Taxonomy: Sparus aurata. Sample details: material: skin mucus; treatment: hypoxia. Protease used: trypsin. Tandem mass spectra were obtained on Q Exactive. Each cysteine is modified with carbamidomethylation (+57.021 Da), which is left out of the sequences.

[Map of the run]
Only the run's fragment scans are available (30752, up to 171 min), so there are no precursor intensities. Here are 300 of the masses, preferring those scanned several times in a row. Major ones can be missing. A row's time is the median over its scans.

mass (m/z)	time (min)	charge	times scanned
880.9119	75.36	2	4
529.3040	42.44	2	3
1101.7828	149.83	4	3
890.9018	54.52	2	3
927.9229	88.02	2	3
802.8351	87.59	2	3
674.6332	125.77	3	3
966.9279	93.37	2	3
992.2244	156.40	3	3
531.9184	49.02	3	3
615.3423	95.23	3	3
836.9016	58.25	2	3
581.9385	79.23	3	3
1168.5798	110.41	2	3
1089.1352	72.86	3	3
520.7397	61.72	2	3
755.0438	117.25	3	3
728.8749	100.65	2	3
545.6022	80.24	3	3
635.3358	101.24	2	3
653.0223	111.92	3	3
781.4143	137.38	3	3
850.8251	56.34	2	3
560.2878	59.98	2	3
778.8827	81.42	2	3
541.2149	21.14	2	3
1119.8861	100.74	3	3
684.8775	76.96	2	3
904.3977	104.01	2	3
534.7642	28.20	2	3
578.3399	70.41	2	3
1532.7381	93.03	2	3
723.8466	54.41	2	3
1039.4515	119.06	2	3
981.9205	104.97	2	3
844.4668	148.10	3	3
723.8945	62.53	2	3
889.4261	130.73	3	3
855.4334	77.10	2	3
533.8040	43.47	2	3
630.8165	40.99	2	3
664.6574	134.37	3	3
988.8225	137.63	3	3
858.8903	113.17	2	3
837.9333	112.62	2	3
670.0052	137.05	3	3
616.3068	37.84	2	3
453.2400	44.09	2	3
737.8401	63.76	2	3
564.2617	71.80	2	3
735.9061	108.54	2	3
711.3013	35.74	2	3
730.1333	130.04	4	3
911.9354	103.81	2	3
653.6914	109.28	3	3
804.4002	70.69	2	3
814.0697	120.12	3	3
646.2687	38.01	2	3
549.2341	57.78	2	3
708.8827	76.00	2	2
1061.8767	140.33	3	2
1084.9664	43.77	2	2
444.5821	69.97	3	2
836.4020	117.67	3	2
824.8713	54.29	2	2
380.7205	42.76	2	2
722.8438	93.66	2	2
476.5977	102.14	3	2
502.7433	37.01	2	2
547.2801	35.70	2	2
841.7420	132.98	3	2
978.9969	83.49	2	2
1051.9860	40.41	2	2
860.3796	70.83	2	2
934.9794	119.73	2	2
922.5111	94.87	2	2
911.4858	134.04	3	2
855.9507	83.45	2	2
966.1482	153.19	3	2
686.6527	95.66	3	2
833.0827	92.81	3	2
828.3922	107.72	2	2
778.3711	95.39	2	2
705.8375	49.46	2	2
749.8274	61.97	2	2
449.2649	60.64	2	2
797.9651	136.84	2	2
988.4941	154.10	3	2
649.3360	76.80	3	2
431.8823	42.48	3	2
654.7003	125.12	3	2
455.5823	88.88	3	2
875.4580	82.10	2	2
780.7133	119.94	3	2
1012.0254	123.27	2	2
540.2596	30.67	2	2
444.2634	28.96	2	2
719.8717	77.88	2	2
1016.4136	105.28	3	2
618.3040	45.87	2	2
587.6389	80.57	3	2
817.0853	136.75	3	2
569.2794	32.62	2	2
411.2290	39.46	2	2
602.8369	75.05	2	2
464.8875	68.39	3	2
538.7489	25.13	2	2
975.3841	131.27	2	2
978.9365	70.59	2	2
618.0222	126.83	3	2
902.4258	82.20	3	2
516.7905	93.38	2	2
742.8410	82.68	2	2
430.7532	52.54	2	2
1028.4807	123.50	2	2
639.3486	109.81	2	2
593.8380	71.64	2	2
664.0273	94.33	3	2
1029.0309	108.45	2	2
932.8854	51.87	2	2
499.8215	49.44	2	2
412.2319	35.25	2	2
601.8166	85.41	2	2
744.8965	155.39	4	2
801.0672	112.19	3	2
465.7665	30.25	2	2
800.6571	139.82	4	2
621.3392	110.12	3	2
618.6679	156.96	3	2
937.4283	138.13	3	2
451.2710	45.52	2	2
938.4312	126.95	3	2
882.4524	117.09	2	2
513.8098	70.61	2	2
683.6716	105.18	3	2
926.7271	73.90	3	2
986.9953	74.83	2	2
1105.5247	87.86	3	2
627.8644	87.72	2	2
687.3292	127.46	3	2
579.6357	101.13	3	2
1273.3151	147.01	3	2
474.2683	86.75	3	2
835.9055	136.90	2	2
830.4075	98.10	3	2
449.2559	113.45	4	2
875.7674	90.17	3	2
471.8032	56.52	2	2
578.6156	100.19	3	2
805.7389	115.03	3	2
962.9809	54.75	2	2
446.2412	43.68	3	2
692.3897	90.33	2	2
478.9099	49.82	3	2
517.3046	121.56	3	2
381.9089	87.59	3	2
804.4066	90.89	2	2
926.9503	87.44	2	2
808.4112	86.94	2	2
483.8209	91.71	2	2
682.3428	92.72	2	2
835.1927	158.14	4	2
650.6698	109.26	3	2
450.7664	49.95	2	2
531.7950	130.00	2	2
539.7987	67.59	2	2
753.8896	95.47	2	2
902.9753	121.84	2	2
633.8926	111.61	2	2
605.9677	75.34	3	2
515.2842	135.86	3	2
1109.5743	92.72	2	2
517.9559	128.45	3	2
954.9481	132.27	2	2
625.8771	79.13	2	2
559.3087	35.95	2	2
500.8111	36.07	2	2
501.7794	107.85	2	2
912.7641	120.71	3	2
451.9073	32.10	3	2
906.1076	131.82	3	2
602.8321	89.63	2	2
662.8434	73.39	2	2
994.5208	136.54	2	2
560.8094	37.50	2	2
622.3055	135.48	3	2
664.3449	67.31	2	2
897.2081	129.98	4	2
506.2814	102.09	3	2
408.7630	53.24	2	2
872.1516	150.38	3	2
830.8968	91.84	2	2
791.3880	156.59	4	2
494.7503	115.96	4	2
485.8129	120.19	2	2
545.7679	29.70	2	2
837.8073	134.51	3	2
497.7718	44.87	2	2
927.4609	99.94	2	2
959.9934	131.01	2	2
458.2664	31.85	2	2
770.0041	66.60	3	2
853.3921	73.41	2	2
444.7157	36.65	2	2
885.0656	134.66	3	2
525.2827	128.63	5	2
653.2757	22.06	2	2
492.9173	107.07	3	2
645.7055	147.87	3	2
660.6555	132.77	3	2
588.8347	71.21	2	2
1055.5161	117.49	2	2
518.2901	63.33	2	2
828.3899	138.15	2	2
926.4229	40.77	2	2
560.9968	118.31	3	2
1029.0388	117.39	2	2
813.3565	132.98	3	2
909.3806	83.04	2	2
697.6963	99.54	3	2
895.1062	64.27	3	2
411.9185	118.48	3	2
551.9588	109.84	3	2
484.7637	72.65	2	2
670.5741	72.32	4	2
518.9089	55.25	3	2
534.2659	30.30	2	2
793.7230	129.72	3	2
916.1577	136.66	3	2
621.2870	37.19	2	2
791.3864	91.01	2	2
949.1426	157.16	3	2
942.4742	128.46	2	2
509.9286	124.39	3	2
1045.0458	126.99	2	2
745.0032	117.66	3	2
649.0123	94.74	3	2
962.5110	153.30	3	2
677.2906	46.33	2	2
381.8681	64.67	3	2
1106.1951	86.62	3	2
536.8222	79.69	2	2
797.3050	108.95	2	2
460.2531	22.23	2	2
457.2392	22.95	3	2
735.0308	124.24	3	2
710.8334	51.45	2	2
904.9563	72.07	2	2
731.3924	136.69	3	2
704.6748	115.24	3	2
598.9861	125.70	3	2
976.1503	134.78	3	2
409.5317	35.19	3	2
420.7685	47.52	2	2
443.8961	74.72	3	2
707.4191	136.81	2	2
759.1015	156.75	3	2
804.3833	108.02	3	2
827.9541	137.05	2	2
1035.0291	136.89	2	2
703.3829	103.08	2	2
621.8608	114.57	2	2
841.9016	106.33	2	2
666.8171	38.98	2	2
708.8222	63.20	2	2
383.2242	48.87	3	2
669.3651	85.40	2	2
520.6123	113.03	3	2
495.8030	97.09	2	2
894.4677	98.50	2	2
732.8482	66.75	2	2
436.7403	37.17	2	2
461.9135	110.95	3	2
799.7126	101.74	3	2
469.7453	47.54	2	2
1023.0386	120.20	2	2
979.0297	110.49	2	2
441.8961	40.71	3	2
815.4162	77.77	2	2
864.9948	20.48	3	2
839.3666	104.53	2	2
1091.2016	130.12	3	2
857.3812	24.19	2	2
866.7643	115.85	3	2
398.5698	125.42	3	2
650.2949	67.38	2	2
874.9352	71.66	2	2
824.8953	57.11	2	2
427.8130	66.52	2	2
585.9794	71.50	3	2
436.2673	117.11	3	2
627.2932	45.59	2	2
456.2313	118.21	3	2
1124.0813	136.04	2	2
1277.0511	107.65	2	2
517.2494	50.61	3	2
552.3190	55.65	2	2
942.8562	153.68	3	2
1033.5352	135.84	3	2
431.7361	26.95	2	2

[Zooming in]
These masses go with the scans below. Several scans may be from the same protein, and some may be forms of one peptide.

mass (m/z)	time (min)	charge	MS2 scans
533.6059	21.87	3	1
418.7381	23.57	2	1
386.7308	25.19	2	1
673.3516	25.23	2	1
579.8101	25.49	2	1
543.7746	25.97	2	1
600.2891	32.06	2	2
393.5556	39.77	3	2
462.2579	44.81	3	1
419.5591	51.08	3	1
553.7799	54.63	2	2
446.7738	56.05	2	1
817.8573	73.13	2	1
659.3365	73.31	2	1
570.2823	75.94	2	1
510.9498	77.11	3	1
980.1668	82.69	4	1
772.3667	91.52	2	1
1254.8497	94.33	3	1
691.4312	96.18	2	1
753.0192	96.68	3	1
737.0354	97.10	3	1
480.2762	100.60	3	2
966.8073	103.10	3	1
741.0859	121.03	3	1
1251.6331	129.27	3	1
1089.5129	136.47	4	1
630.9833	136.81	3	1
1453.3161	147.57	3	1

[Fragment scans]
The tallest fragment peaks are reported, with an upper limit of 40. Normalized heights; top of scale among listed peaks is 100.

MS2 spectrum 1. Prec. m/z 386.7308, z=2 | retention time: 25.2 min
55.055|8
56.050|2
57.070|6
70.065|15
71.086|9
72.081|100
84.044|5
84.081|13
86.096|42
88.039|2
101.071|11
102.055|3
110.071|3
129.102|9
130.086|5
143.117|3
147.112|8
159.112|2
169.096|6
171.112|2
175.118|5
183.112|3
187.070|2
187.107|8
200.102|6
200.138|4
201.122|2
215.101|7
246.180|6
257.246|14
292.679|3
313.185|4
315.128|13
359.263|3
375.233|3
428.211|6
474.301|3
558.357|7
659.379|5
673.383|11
Fragment matches:
* 147.112 = y1
* 246.180 = y2
* 359.263 = y3
* 558.357 = y5
* 673.383 = y6
* 215.101 = b2
* 129.102 = y1-H2O
* 130.086 = y1-NH3
* 187.107 = a2
* 187.070 = int(DA)
* 200.102 = int(AQ)
* 313.185 = int(AQI)
* 315.128 = int(DAQ)
* 428.211 = int(DAQI)
* 72.081 = imm. V
* 84.044 = imm. Q-NH3
* 84.081 = imm. K-NH3
* 86.096 = imm. L/I
* 88.039 = imm. D
* 101.071 = imm. Q
Best candidate: VDAQIVK (98%)
From: Cadherin-1 (CDH1, A0A0E3DBY0)

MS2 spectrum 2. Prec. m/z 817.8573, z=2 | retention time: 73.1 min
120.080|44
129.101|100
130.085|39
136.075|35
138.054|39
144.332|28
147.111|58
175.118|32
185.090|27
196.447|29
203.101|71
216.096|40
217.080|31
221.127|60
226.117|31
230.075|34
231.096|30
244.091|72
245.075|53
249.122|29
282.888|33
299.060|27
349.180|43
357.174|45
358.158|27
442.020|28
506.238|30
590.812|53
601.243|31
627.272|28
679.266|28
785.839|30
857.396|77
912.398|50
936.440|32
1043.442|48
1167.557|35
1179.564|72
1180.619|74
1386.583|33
Fragment matches:
* 175.118 = y1
* 349.180 = y3
* 627.272 = y5
* 912.398 = y8
* 1043.442 = y9
* 1386.583 = y13
* 249.122 = b2
* 221.127 = a2
* 216.096 = int(TGG)
* 120.080 = imm. F
* 136.075 = imm. Y
Best candidate: TFTGGQMADVYDSSR (90%)
From: N-terminal asparagine amidase (ntan1, A0A671WN17)

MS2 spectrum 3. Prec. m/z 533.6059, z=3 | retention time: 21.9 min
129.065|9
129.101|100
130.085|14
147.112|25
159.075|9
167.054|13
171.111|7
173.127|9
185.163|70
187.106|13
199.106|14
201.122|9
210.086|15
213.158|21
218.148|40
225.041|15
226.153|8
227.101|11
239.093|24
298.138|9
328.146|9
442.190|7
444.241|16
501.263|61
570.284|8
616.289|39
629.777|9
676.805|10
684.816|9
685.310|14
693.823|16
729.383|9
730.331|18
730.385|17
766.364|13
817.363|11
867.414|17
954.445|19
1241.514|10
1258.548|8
Fragment matches:
* 147.112 = y1
* 218.148 = y2
* 444.241 = y4
* 501.263 = y5
* 616.289 = y6
* 730.331 = y7
* 817.363 = y8
* 1258.548 = y12
* 629.777 = y12^2+
* 693.823 = y13^2+
* 213.158 = b2
* 129.101 = y1-H2O
* 130.085 = y1-NH3
* 201.122 = y2-NH3
* 1241.514 = y12-NH3
* 684.816 = y13-H2O^2+
* 685.310 = y13-NH3^2+
* 185.163 = a2
* 171.111 = int(PT-CO)
* 199.106 = int(PT)
* 226.153 = int(KP)
* 227.101 = int(PE)
* 298.138 = int(PEA)
* 328.146 = int(PTE)
* 442.190 = int(PTEN)
Best candidate: LVKPTENSNDGPEAK (99%)
From: SUMO-activating enzyme subunit 1 (SAE1, A0A671WGM5)

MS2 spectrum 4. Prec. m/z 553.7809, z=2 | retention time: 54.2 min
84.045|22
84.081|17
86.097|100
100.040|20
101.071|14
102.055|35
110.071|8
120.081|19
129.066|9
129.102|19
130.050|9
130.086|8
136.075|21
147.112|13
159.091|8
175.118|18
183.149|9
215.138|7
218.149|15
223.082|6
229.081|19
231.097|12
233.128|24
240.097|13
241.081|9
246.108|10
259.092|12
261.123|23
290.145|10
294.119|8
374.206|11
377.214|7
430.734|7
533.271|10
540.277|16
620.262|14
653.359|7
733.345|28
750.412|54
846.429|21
Fragment matches:
* 175.118 = y1
* 377.214 = y3
* 540.277 = y4
* 653.359 = y5
* 750.412 = y6
* 100.040 = b1
* 229.081 = b2
* 430.734 = y7-H2O^2+
* 374.206 = int(PIY)
* 84.045 = imm. E-H2O
* 86.097 = imm. L/I
* 101.071 = imm. Q
* 102.055 = imm. E
* 136.075 = imm. Y
Best candidate: (+42.01)-GEQPIYTTR (90%)
From: Homer scaffold protein 2 (HOMER2, A0A671Y710)

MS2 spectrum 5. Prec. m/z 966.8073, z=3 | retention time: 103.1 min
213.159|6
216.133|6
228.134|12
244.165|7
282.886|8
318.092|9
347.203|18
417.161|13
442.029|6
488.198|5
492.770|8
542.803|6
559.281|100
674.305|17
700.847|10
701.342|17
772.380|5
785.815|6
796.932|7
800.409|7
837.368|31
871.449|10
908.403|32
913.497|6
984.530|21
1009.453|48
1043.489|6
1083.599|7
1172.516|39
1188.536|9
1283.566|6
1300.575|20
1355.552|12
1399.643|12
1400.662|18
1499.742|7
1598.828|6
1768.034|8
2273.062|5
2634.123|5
Fragment matches:
* 347.203 = y3
* 559.281 = y5
* 674.305 = y6
* 837.368 = y7
* 908.403 = y8
* 1009.453 = y9
* 1172.516 = y10
* 1300.575 = y11
* 1399.643 = y12
* 213.159 = b2
* 800.409 = b7
* 913.497 = b8
* 984.530 = b9
* 492.770 = b9^2+
* 1083.599 = b10
* 700.847 = b13^2+
* 1499.742 = b14
* 1598.828 = b15
* 216.133 = int(SK)
* 228.134 = int(VQ)
* 318.092 = int(DSD)
* 417.161 = int(VDSD)
Best candidate: LVSKQEDLAVDSDVVQYTAYDPDTAR (99%)
From: Cadherin-1 (CDH1, A0A0E3DBY0)

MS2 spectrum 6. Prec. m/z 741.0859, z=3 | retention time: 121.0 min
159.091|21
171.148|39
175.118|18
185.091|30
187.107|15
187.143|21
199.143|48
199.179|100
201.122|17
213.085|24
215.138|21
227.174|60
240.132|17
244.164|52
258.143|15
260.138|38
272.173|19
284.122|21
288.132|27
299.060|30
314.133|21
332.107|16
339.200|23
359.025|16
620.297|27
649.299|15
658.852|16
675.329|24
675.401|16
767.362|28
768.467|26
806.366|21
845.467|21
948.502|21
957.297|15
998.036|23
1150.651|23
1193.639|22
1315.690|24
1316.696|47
Fragment matches:
* 244.164 = y2
* 1150.651 = y10
* 948.502 = y17^2+
* 998.036 = y18^2+
* 227.174 = b2
* 199.179 = a2
* 332.107 = int(SED)
Best candidate: LIVSEDLTTVTHVQTLNLPK (60%)
From: Tripartite motif containing 35-13 (A0A671XWG1), if the peptide is right

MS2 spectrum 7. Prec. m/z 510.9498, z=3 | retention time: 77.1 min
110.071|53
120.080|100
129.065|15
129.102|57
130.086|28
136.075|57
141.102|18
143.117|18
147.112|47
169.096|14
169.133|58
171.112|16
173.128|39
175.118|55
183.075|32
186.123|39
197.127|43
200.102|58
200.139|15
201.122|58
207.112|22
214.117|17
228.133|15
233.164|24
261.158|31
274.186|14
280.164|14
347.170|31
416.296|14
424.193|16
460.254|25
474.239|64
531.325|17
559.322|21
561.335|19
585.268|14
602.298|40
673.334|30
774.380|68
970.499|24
Fragment matches:
* 175.118 = y1
* 474.239 = y4
* 602.298 = y5
* 673.334 = y6
* 774.380 = y7
* 970.499 = y9
* 200.102 = b2
* 347.170 = b3
* 460.254 = b4
* 559.322 = b5
* 585.268 = y5-NH3
* 183.075 = b2-NH3
* 531.325 = a5
* 169.133 = int(VP-CO)
* 173.128 = int(VT-CO)
* 197.127 = int(VP)
* 201.122 = int(VT)
* 233.164 = int(FL-CO)
* 261.158 = int(FL)
* 120.080 = imm. F
Best candidate: AQFLVPVTAQGQNR isolated at M+2 (99%)
From: SUMO-activating enzyme subunit 1 (SAE1, A0A671WGM5)

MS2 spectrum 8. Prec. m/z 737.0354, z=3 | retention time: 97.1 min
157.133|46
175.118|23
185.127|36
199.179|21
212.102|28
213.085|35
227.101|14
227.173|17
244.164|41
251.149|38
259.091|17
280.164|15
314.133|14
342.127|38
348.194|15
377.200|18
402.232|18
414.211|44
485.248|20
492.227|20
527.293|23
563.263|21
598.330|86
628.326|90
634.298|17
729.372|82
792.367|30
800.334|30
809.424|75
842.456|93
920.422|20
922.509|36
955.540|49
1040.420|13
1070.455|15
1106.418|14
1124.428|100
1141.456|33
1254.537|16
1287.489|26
Fragment matches:
* 244.164 = y2
* 402.232 = y4
* 628.326 = y6
* 729.372 = y7
* 842.456 = y8
* 955.540 = y9
* 185.127 = b2
* 800.334 = b8
* 1141.456 = b11
* 1254.537 = b12
* 1124.428 = b11-NH3
* 157.133 = a2
* 199.179 = int(II-CO)
* 212.102 = int(NP)
* 213.085 = int(PD)
* 227.101 = int(PE)
* 227.173 = int(II)
* 259.091 = int(EE)
* 314.133 = int(PES)
* 342.127 = int(PDE)
Best candidate: AIEEEGGNPDEIILTPESAPK (90%)
From: Scaffold attachment factor B (safb, A0A671VNI5)

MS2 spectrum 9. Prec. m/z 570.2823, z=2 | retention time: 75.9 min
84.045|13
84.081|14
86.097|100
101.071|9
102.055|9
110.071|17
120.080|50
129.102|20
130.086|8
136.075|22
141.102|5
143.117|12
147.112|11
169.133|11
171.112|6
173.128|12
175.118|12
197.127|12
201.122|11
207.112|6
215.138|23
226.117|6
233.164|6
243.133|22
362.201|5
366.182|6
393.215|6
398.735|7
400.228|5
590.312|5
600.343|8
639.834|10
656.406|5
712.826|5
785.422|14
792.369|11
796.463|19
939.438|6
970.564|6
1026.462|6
Fragment matches:
* 147.112 = y1
* 362.201 = y3
* 590.312 = y5
* 792.369 = y7
* 939.438 = y8
* 1026.462 = y9
* 201.122 = b2
* 129.102 = y1-H2O
* 130.086 = y1-NH3
* 173.128 = a2
* 84.081 = imm. K-NH3
* 86.097 = imm. L/I
* 120.080 = imm. F
Best candidate: LSFSDLDTNK (99%)
From: a variant or close relative of Tripartite motif containing 35-13 (A0A671XWG1)

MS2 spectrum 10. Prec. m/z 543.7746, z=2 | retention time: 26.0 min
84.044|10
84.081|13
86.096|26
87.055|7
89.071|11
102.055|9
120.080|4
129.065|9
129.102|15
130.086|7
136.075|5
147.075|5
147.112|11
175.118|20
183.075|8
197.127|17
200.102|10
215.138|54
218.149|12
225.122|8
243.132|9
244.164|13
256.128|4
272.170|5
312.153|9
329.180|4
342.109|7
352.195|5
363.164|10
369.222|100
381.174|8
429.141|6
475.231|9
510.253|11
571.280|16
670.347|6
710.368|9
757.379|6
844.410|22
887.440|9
Fragment matches:
* 175.118 = y1
* 272.170 = y2
* 369.222 = y3
* 571.280 = y5
* 670.347 = y6
* 757.379 = y7
* 844.410 = y8
* 243.132 = b2
* 352.195 = y3-NH3
* 225.122 = b2-H2O
* 312.153 = b3-H2O
* 102.055 = a1
* 215.138 = a2
* 84.044 = imm. E-H2O
* 86.096 = imm. L/I
Best candidate: EISSVSDPPR (99%)
From: Tripartite motif containing 35-13 (A0A671XWG1)

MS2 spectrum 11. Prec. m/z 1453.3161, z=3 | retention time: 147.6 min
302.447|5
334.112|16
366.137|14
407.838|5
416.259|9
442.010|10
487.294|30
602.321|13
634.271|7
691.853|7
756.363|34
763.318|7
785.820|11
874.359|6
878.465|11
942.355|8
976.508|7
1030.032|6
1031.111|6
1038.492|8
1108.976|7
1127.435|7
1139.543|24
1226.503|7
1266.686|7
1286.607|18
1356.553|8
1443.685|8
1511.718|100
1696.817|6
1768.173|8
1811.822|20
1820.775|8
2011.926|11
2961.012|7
Fragment matches:
* 416.259 = y4
* 487.294 = y5
* 602.321 = y6
* 878.465 = y8
* 1038.492 = y9
* 1139.543 = y10
* 1286.607 = y11
* 1511.718 = y14
* 756.363 = y14^2+
* 1811.822 = y17
* 2011.926 = y19
* 942.355 = b8
* 1127.435 = b10
* 1226.503 = b11
Best candidate: FGMDQAYEGQVEVTGDEFNVESIDGQPGAFTCYLDAGLAR isolated at M+1 (85%); FGMDQAYEGQVEVTGDEFN(+0.98)VESIDGQPGAFTCYLDAGLAR (5%)
From: Large ribosomal subunit protein uL18 (RPL5, A0A671XQT6)

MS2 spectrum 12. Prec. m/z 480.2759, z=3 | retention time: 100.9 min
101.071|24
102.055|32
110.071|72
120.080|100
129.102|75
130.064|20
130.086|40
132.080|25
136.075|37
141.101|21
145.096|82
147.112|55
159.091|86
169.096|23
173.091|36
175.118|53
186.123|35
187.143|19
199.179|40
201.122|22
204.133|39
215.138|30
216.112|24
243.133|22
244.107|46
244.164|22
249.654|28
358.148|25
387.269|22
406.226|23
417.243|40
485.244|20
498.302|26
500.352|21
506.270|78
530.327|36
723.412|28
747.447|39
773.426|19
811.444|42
Fragment matches:
* 147.112 = y1
* 204.133 = y2
* 417.243 = y4
* 530.327 = y5
* 773.426 = y7
* 498.302 = b4
* 249.654 = b4^2+
* 723.412 = b7
* 129.102 = y1-H2O
* 130.086 = y1-NH3
* 186.123 = y2-H2O
* 199.179 = a2
* 159.091 = imm. W
Best candidate: IIRDPAGWLNVGK (99%)
From: Cadherin-1 (CDH1, A0A0E3DBY0)

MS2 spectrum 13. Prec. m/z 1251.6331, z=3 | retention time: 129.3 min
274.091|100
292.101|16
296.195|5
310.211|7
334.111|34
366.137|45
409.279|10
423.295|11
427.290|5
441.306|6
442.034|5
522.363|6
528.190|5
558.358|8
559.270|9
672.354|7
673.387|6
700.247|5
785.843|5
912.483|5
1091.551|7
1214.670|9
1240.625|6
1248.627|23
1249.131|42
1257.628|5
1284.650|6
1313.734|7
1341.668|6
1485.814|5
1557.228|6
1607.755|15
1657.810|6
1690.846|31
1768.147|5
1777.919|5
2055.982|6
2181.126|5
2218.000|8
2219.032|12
Fragment matches:
* 558.358 = y5
* 673.387 = y6
* 1214.670 = y11
* 1313.734 = y12
* 1485.814 = y14
* 1777.919 = y16
* 1248.627 = y23^2+
* 441.306 = b4
* 1257.628 = b12
* 423.295 = b4-H2O
* 522.363 = b5-H2O
* 427.290 = int(ILTV)
* 1249.131 = y23^2+ M+1
Best candidate: IILTVTDSNDNAPAFTQSSYEATVAENKVDAQIVK (90%)
From: Cadherin-1 (CDH1, A0A0E3DBY0)

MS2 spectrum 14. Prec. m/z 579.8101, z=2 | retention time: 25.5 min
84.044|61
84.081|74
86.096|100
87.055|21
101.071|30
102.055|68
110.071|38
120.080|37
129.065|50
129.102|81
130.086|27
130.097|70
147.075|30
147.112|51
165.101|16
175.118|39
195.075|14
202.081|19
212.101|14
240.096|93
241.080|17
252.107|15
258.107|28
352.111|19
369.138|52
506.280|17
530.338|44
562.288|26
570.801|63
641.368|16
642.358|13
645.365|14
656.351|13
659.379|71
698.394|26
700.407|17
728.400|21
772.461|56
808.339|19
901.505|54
Fragment matches:
* 147.112 = y1
* 530.338 = y4
* 659.379 = y5
* 772.461 = y6
* 901.505 = y7
* 258.107 = b2
* 129.102 = y1-H2O
* 130.086 = y1-NH3
* 641.368 = y5-H2O
* 642.358 = y5-NH3
* 506.280 = y8-H2O^2+
* 240.096 = b2-H2O
* 241.080 = b2-NH3
* 369.138 = b3-H2O
* 102.055 = a1
* 570.801 = prec-H2O^2+
* 84.044 = imm. E-H2O
* 84.081 = imm. K-NH3
* 86.096 = imm. L/I
* 87.055 = imm. N
* 101.071 = imm. Q
Best candidate: EQELENLRK (99%)
From: Homer scaffold protein 2 (HOMER2, A0A671Y710)

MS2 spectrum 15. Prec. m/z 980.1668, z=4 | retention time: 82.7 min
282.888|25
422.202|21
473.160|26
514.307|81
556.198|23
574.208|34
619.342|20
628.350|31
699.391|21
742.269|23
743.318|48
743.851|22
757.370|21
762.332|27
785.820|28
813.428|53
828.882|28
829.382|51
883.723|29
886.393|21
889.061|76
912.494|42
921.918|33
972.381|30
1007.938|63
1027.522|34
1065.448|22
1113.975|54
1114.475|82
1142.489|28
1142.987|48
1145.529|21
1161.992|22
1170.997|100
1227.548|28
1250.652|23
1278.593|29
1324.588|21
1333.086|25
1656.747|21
Fragment matches:
* 514.307 = y4
* 628.350 = y5
* 699.391 = y6
* 813.428 = y7
* 912.494 = y8
* 1027.522 = y9
* 1656.747 = y16
* 828.882 = y16^2+
* 886.393 = y17^2+
* 921.918 = y18^2+
* 1007.938 = y20^2+
* 1065.448 = y21^2+
* 1113.975 = y22^2+
* 1142.489 = y23^2+
* 1170.997 = y24^2+
* 1227.548 = y25^2+
* 1333.086 = y27^2+
* 889.061 = y27^3+
* 473.160 = b4
* 574.208 = b5
* 1161.992 = y24-H2O^2+
* 1324.588 = y27-NH3^2+
* 556.198 = b5-H2O
* 742.269 = b6-H2O
* 829.382 = y16^2+ M+1
* 1114.475 = y22^2+ M+1
* 1142.987 = y23^2+ M+1
Best candidate: NDQDTWDYTNPNLGGPDGDADGNGSNAEDVNANPNKR (99%)
From: Heterogeneous nuclear ribonucleoprotein L (HNRNPL, A0A671URG9)

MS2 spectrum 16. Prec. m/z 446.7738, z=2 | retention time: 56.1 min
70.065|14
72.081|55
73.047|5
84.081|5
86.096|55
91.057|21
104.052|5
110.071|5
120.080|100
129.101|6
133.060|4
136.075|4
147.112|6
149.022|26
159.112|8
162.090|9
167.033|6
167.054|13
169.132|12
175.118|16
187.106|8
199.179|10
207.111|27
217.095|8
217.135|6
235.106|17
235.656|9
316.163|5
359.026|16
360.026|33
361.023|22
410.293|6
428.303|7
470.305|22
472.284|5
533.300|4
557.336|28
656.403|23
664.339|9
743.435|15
Fragment matches: nothing assigned
Best candidate: unknown

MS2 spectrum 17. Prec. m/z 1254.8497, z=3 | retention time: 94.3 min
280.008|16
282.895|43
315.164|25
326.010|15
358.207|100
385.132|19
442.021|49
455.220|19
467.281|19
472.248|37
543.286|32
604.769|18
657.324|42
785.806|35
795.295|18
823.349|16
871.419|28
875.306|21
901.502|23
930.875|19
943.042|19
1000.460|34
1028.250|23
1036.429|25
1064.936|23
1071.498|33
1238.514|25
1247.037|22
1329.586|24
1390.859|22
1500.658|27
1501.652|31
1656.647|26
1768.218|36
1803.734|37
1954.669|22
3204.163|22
Compared with scan 15, the neutral mass is about 155.11 Da lighter. Shifted by that mass, divided by the ion's charge: scan 15's y16 to 1501.652 (y15 here), y22^2+ to 1036.429 (y21^2+ here), y23^2+ to 1064.936 (y22^2+ here).
Fragment matches:
* 358.207 = y3
* 472.248 = y4
* 543.286 = y5
* 657.324 = y6
* 871.419 = y8
* 1000.460 = y9
* 1071.498 = y10
* 1329.586 = y13
* 1501.652 = y15
* 1036.429 = y21^2+
* 1064.936 = y22^2+
* 875.306 = b7
* 455.220 = y4-NH3
* 1247.037 = y26-NH3^2+
* 385.132 = int(PDGD)
Best candidate: NDQDTWDYTNPNLGGPDGDADGN(+0.98)GSNAEDVNANPNK (65%)
From: Heterogeneous nuclear ribonucleoprotein L (HNRNPL, A0A671URG9), if the peptide is right

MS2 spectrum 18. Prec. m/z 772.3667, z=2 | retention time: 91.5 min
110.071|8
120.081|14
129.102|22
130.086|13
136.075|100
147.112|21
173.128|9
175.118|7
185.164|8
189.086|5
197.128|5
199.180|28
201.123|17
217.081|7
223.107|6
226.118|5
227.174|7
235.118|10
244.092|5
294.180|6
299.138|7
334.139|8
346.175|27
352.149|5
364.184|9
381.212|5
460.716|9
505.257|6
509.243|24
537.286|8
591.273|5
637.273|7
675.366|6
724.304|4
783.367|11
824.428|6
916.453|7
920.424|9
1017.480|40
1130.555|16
Fragment matches:
* 147.112 = y1
* 294.180 = y2
* 381.212 = y3
* 783.367 = y6
* 920.424 = y7
* 460.716 = y7^2+
* 1017.480 = y8
* 509.243 = y8^2+
* 201.123 = b2
* 364.184 = b3
* 129.102 = y1-H2O
* 130.086 = y1-NH3
* 346.175 = b3-H2O
* 173.128 = a2
* 189.086 = int(ES-CO)
* 217.081 = int(ES)
* 235.118 = int(PH)
* 637.273 = int(PHCLE)
* 724.304 = int(PHCLES)
* 110.071 = imm. H
* 120.081 = imm. F
* 136.075 = imm. Y
Best candidate: LSYYPHCLESFK (99%)
From: Glycine N-methyltransferase (GNMT, A0A671WPK4)

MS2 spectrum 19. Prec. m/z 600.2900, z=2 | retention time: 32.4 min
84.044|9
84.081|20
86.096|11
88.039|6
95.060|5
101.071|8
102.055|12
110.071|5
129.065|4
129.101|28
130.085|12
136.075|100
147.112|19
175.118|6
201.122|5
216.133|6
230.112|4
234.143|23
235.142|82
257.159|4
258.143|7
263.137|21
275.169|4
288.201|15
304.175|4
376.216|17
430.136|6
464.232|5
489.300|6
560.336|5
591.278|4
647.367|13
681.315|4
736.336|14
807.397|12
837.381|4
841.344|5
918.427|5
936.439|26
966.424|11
Fragment matches:
* 147.112 = y1
* 234.143 = y2
* 464.232 = y4
* 304.175 = b2
* 736.336 = b6
* 837.381 = b7
* 966.424 = b8
* 129.101 = y1-H2O
* 130.085 = y1-NH3
* 216.133 = y2-H2O
* 591.278 = prec-H2O^2+
* 84.044 = imm. E-H2O
* 84.081 = imm. K-NH3
* 88.039 = imm. D
* 102.055 = imm. E
* 136.075 = imm. Y
Best candidate: RFPGYDTESK (95%)
From: Large ribosomal subunit protein uL18 (RPL5, A0A671XQT6)
Looks chimeric with: YVECSALTQK (2+), giving b2 263.137, y2 275.169, y3 376.216, y4 489.300, y5 560.336, y6 647.367, y7 807.397, y8 936.439

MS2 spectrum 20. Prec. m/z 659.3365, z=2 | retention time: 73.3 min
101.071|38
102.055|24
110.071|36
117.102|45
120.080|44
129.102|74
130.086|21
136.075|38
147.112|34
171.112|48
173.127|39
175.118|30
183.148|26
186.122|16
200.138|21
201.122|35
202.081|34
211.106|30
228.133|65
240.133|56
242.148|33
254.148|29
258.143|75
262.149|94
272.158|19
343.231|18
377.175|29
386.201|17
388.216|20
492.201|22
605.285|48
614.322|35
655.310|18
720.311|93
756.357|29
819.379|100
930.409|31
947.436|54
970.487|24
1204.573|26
Fragment matches:
* 175.118 = y1
* 262.149 = y2
* 377.175 = y3
* 492.201 = y4
* 605.285 = y5
* 720.311 = y6
* 819.379 = y7
* 947.436 = y8
* 1204.573 = y11
* 171.112 = b2
* 258.143 = b3
* 930.409 = y8-NH3
* 240.133 = b3-H2O
* 173.127 = int(SL-CO)
* 200.138 = int(QV-CO)
* 201.122 = int(SL)
* 228.133 = int(QV)
* 242.148 = int(LQ)
* 386.201 = int(GSLQ)
* 101.071 = imm. Q
Best candidate: IGSLQVDIDDSR (99%)
From: Homer scaffold protein 2 (HOMER2, A0A671Y710)

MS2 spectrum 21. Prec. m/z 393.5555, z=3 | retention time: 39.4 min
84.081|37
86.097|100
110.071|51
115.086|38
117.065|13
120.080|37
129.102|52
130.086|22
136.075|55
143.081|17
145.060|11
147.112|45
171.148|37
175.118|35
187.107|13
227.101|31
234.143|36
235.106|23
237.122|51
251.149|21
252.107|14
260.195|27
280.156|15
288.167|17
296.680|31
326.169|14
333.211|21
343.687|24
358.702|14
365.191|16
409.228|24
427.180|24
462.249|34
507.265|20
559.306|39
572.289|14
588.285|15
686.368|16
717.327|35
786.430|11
Fragment matches:
* 147.112 = y1
* 234.143 = y2
* 333.211 = y3
* 462.249 = y4
* 559.306 = y5
* 280.156 = y5^2+
* 786.430 = y7
* 143.081 = b2
* 507.265 = b5
* 129.102 = y1-H2O
* 130.086 = y1-NH3
* 115.086 = a2
* 326.169 = int(PEV)
* 365.191 = int(LHN)
* 84.081 = imm. K-NH3
* 86.097 = imm. L/I
* 110.071 = imm. H
Best candidate: AALHNLPEVSK (99%)
From: Glycine N-methyltransferase (GNMT, A0A671WPK4)

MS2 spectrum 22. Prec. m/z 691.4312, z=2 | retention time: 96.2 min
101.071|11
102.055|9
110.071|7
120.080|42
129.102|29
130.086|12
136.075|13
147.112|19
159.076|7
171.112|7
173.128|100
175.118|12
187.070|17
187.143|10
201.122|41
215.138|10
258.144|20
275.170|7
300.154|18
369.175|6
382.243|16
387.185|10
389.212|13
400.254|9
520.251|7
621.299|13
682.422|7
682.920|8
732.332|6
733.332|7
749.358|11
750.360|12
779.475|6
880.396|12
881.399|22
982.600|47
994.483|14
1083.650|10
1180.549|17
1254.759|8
Fragment matches:
* 175.118 = y1
* 982.600 = y9
* 400.254 = b4
* 382.243 = b4-H2O
* 682.422 = prec-H2O^2+
* 682.920 = prec-NH3^2+
Best candidate: KTGLDPGKLILAR (30%)
From: Solute carrier family 26 member 9 (SLC26A9, A0A671W731), if the peptide is right

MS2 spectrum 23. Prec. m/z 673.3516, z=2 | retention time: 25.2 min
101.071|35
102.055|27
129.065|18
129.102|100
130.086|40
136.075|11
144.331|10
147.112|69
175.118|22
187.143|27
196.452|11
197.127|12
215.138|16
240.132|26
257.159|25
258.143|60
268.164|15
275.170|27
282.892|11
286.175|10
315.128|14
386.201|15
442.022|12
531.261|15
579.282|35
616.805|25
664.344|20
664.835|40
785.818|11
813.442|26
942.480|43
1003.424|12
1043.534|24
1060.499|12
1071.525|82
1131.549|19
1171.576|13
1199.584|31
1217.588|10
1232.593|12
Fragment matches:
* 147.112 = y1
* 275.170 = y2
* 1131.549 = y9
* 1232.593 = y10
* 616.805 = y10^2+
* 215.138 = b2
* 286.175 = b3
* 813.442 = b7
* 942.480 = b8
* 1071.525 = b9
* 1199.584 = b10
* 129.102 = y1-H2O
* 130.086 = y1-NH3
* 257.159 = y2-H2O
* 258.143 = y2-NH3
* 386.201 = y3-H2O
* 197.127 = b2-H2O
* 268.164 = b3-H2O
* 187.143 = a2
* 1043.534 = a9
* 664.344 = prec-H2O^2+
* 664.835 = prec-NH3^2+
* 101.071 = imm. Q
* 102.055 = imm. E
Best candidate: ITALREEEEQK (99%)
From: Tripartite motif containing 35-13 (A0A671XWG1)

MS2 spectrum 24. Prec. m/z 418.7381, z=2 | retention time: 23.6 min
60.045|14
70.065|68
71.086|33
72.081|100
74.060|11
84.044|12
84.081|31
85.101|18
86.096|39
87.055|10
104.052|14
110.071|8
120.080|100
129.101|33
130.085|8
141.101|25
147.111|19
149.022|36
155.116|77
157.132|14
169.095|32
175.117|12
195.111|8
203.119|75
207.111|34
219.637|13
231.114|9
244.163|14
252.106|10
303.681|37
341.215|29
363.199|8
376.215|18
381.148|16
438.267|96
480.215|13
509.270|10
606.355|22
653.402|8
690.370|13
Fragment matches:
* 147.111 = y1
* 244.163 = y2
* 341.215 = y3
* 438.267 = y4
* 219.637 = y4^2+
* 606.355 = y6
* 303.681 = y6^2+
* 231.114 = b2
* 129.101 = y1-H2O
* 130.085 = y1-NH3
* 203.119 = a2
* 141.101 = int(PA-CO)
* 169.095 = int(PA)
* 195.111 = int(PP)
* 363.199 = int(PAPP)
* 70.065 = imm. P
* 72.081 = imm. V
* 84.081 = imm. K-NH3
* 104.052 = imm. M
Best candidate: VMPAPPPK (99%)
From: Eukaryotic translation initiation factor 4B (EIF4B, A0A671XHA2)

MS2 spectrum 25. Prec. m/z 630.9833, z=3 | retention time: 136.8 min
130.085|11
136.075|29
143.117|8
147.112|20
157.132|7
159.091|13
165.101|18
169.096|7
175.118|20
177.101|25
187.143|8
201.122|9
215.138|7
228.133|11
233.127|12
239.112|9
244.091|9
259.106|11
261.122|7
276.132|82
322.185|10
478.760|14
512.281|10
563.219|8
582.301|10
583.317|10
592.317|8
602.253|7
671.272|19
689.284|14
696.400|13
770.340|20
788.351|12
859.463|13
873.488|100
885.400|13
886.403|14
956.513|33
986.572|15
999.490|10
Fragment matches:
* 147.112 = y1
* 512.281 = y4
* 583.317 = y5
* 696.400 = y6
* 859.463 = y7
* 956.513 = y8
* 478.760 = y8^2+
* 239.112 = b2
* 602.253 = b5
* 689.284 = b6
* 788.351 = b7
* 130.085 = y1-NH3
* 671.272 = b6-H2O
* 770.340 = b7-H2O
* 322.185 = int(IAH)
* 582.301 = int(PYIAH)
* 136.075 = imm. Y
Best candidate: HTFTDSVFPYIAHLDK (99%)
From: Tripartite motif containing 35-13 (A0A671XWG1)

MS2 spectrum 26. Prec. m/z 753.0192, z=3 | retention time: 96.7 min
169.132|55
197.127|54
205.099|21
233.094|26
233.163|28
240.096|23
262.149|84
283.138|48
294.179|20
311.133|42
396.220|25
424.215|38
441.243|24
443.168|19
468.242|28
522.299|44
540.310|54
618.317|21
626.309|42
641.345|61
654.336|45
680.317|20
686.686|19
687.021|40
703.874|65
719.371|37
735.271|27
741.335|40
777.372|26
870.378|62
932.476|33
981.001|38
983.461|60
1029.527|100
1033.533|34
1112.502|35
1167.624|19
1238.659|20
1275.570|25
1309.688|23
Fragment matches:
* 294.179 = y2
* 468.242 = y4
* 626.309 = y6
* 741.335 = y7
* 870.378 = y8
* 983.461 = y9
* 1112.502 = y10
* 1275.570 = y11
* 441.243 = b4
* 540.310 = b5
* 240.096 = b2-NH3
* 311.133 = b3-NH3
* 424.215 = b4-NH3
* 522.299 = b5-H2O
* 283.138 = int(PGQ)
* 443.168 = int(PGQC)
* 735.271 = int(PGQCYE)
Best candidate: QQAIVPGQCYELEDGTSSFK (99%)
From: Heterogeneous nuclear ribonucleoprotein L (HNRNPL, A0A671URG9)

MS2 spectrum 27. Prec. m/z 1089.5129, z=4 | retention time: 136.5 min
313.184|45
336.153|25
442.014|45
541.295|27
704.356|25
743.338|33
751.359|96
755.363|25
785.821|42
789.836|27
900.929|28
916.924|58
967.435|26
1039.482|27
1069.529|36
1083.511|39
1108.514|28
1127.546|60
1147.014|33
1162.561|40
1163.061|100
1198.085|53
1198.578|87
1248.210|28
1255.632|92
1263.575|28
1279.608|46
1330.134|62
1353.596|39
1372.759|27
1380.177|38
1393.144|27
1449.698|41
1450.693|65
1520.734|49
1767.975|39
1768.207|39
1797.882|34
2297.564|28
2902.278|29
Fragment matches:
* 1255.632 = y11
* 1449.698 = y13
* 1520.734 = y14
* 1069.529 = y19^2+
* 1162.561 = y21^2+
* 1198.085 = y22^2+
* 1279.608 = y23^2+
* 1330.134 = y24^2+
* 1039.482 = y38^4+
* 313.184 = b3
* 541.295 = b5
* 704.356 = b6
* 336.153 = int(TYA)
* 1163.061 = y21^2+ M+1
* 1198.578 = y22^2+ M+1
* 1450.693 = y13 M+1
Best candidate: QALVEYEDMNGSSTAVTYAADNQVYIAGHPAFINYSTSQK isolated at M+1 (65%); QALVEYEDMN(+0.98)GSSTAVTYAADNQVYIAGHPAFINYSTSQK (20%)
From: Heterogeneous nuclear ribonucleoprotein L (HNRNPL, A0A671URG9)

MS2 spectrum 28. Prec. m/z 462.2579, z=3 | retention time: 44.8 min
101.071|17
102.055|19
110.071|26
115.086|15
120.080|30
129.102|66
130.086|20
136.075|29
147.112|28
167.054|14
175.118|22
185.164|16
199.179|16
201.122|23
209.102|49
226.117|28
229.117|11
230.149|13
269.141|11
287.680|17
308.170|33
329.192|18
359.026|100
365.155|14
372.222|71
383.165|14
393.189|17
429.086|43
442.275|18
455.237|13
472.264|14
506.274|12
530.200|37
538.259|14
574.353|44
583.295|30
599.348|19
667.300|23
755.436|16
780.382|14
Fragment matches:
* 147.112 = y1
* 574.353 = y5
* 287.680 = y5^2+
* 209.102 = b2
* 308.170 = b3
* 455.237 = b4
* 583.295 = b5
* 129.102 = y1-H2O
* 130.086 = y1-NH3
* 230.149 = y4-H2O^2+
* 101.071 = imm. Q
* 110.071 = imm. H
* 120.080 = imm. F
Best candidate: AHVFQIDPTTKK (99%)
From: Homer scaffold protein 2 (HOMER2, A0A671Y710)
Looks chimeric with: AHSSM(+15.99)VGVNLPQK (3+), giving y3 372.222, b4 383.165, b5 530.200, y5 599.348, y7 755.436

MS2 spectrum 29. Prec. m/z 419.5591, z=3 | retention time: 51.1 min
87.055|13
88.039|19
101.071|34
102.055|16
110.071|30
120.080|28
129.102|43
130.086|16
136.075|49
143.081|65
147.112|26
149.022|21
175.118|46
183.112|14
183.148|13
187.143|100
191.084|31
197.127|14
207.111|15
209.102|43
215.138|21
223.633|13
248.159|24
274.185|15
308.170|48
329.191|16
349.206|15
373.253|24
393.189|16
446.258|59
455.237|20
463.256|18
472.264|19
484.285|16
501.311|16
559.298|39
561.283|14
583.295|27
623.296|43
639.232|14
Against scan 28, the neutral mass is about 128.10 Da lighter. Recurring here: that scan's b2, b3, b4, b5 and y1. Moved by the same mass, divided by the ion's charge: scan 28's y5 to 446.258 (y4 here), y5^2+ to 223.633 (y4^2+ here).
Fragment matches:
* 147.112 = y1
* 248.159 = y2
* 349.206 = y3
* 446.258 = y4
* 223.633 = y4^2+
* 561.283 = y5
* 209.102 = b2
* 308.170 = b3
* 455.237 = b4
* 583.295 = b5
* 129.102 = y1-H2O
* 130.086 = y1-NH3
* 88.039 = imm. D
* 101.071 = imm. Q
* 110.071 = imm. H
* 120.080 = imm. F
Best candidate: AHVFQIDPTTK (99%)
From: Homer scaffold protein 2 (HOMER2, A0A671Y710)

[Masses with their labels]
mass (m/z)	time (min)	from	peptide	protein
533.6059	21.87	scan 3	LVKPTENSNDGPEAK	SAE1
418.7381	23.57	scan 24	VMPAPPPK	EIF4B
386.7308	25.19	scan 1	VDAQIVK	CDH1
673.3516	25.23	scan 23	ITALREEEEQK	Tripartite motif containing 35-13 (A0A671XWG1)
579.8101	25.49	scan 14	EQELENLRK	HOMER2
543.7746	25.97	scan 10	EISSVSDPPR	Tripartite motif containing 35-13 (A0A671XWG1)
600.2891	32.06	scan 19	RFPGYDTESK	RPL5
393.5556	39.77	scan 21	AALHNLPEVSK	GNMT
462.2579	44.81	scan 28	AHVFQIDPTTKK	HOMER2
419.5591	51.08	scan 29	AHVFQIDPTTK	HOMER2
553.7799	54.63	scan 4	(+42.01)-GEQPIYTTR	HOMER2
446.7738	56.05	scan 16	not assigned	-
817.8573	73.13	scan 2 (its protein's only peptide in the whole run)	TFTGGQMADVYDSSR	ntan1 (rests on one peptide)
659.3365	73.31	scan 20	IGSLQVDIDDSR	HOMER2
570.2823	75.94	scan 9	LSFSDLDTNK	a variant or close relative of Tripartite motif containing 35-13 (A0A671XWG1)
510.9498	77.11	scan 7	AQFLVPVTAQGQNR isolated at M+2	SAE1
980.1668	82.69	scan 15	NDQDTWDYTNPNLGGPDGDADGNGSNAEDVNANPNKR	HNRNPL
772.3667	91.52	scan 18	LSYYPHCLESFK	GNMT
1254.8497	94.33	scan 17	NDQDTWDYTNPNLGGPDGDADGN(+0.98)GSNAEDVNANPNK (uncertain)	HNRNPL, if the peptide is right
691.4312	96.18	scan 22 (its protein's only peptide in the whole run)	KTGLDPGKLILAR (only a guess)	SLC26A9, if the peptide is right (rests on one peptide)
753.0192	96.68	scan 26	QQAIVPGQCYELEDGTSSFK	HNRNPL
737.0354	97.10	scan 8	AIEEEGGNPDEIILTPESAPK	safb
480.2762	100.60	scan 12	IIRDPAGWLNVGK	CDH1
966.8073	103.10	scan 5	LVSKQEDLAVDSDVVQYTAYDPDTAR	CDH1
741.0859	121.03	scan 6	LIVSEDLTTVTHVQTLNLPK (uncertain)	Tripartite motif containing 35-13 (A0A671XWG1), if the peptide is right
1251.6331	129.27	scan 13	IILTVTDSNDNAPAFTQSSYEATVAENKVDAQIVK	CDH1
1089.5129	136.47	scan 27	QALVEYEDMNGSSTAVTYAADNQVYIAGHPAFINYSTSQK isolated at M+1 (uncertain)	HNRNPL
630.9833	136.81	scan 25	HTFTDSVFPYIAHLDK	Tripartite motif containing 35-13 (A0A671XWG1)
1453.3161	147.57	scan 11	FGMDQAYEGQVEVTGDEFNVESIDGQPGAFTCYLDAGLAR isolated at M+1	RPL5

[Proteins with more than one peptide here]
- Scans 1, 5, 12 and 13: 4 peptides of Cadherin-1 (CDH1, A0A0E3DBY0). These scans cover residues 384-418, 516-541 and 549-561 of its 902 residues.
- Scans 3 and 7: 2 peptides of SUMO-activating enzyme subunit 1 (SAE1, A0A671WGM5). These scans cover residues 79-92 and 183-197 of its 348 residues.
- Scans 4, 14, 20, 28 and 29: 5 peptides of Homer scaffold protein 2 (HOMER2, A0A671Y710). These scans cover residues 2-22, 276-284 and 317-328 of its 366 residues.
- Scans 9, 10, 23 and 25: 4 peptides of Tripartite motif containing 35-13 (A0A671XWG1) or of its close relatives. Scan 6 may belong here too.
- Scans 11 and 19: 2 peptides of Large ribosomal subunit protein uL18 (RPL5, A0A671XQT6). These scans cover residues 113-152 and 179-188 of its 298 residues.
- Scans 15, 26 and 27: 3 peptides of Heterogeneous nuclear ribonucleoprotein L (HNRNPL, A0A671URG9). These scans cover residues 75-114, 214-250 and 392-411 of its 552 residues. Scan 17 may belong here too.
- Scans 18 and 21: 2 peptides of Glycine N-methyltransferase (GNMT, A0A671WPK4). These scans cover residues 230-240 and 243-254 of its 295 residues.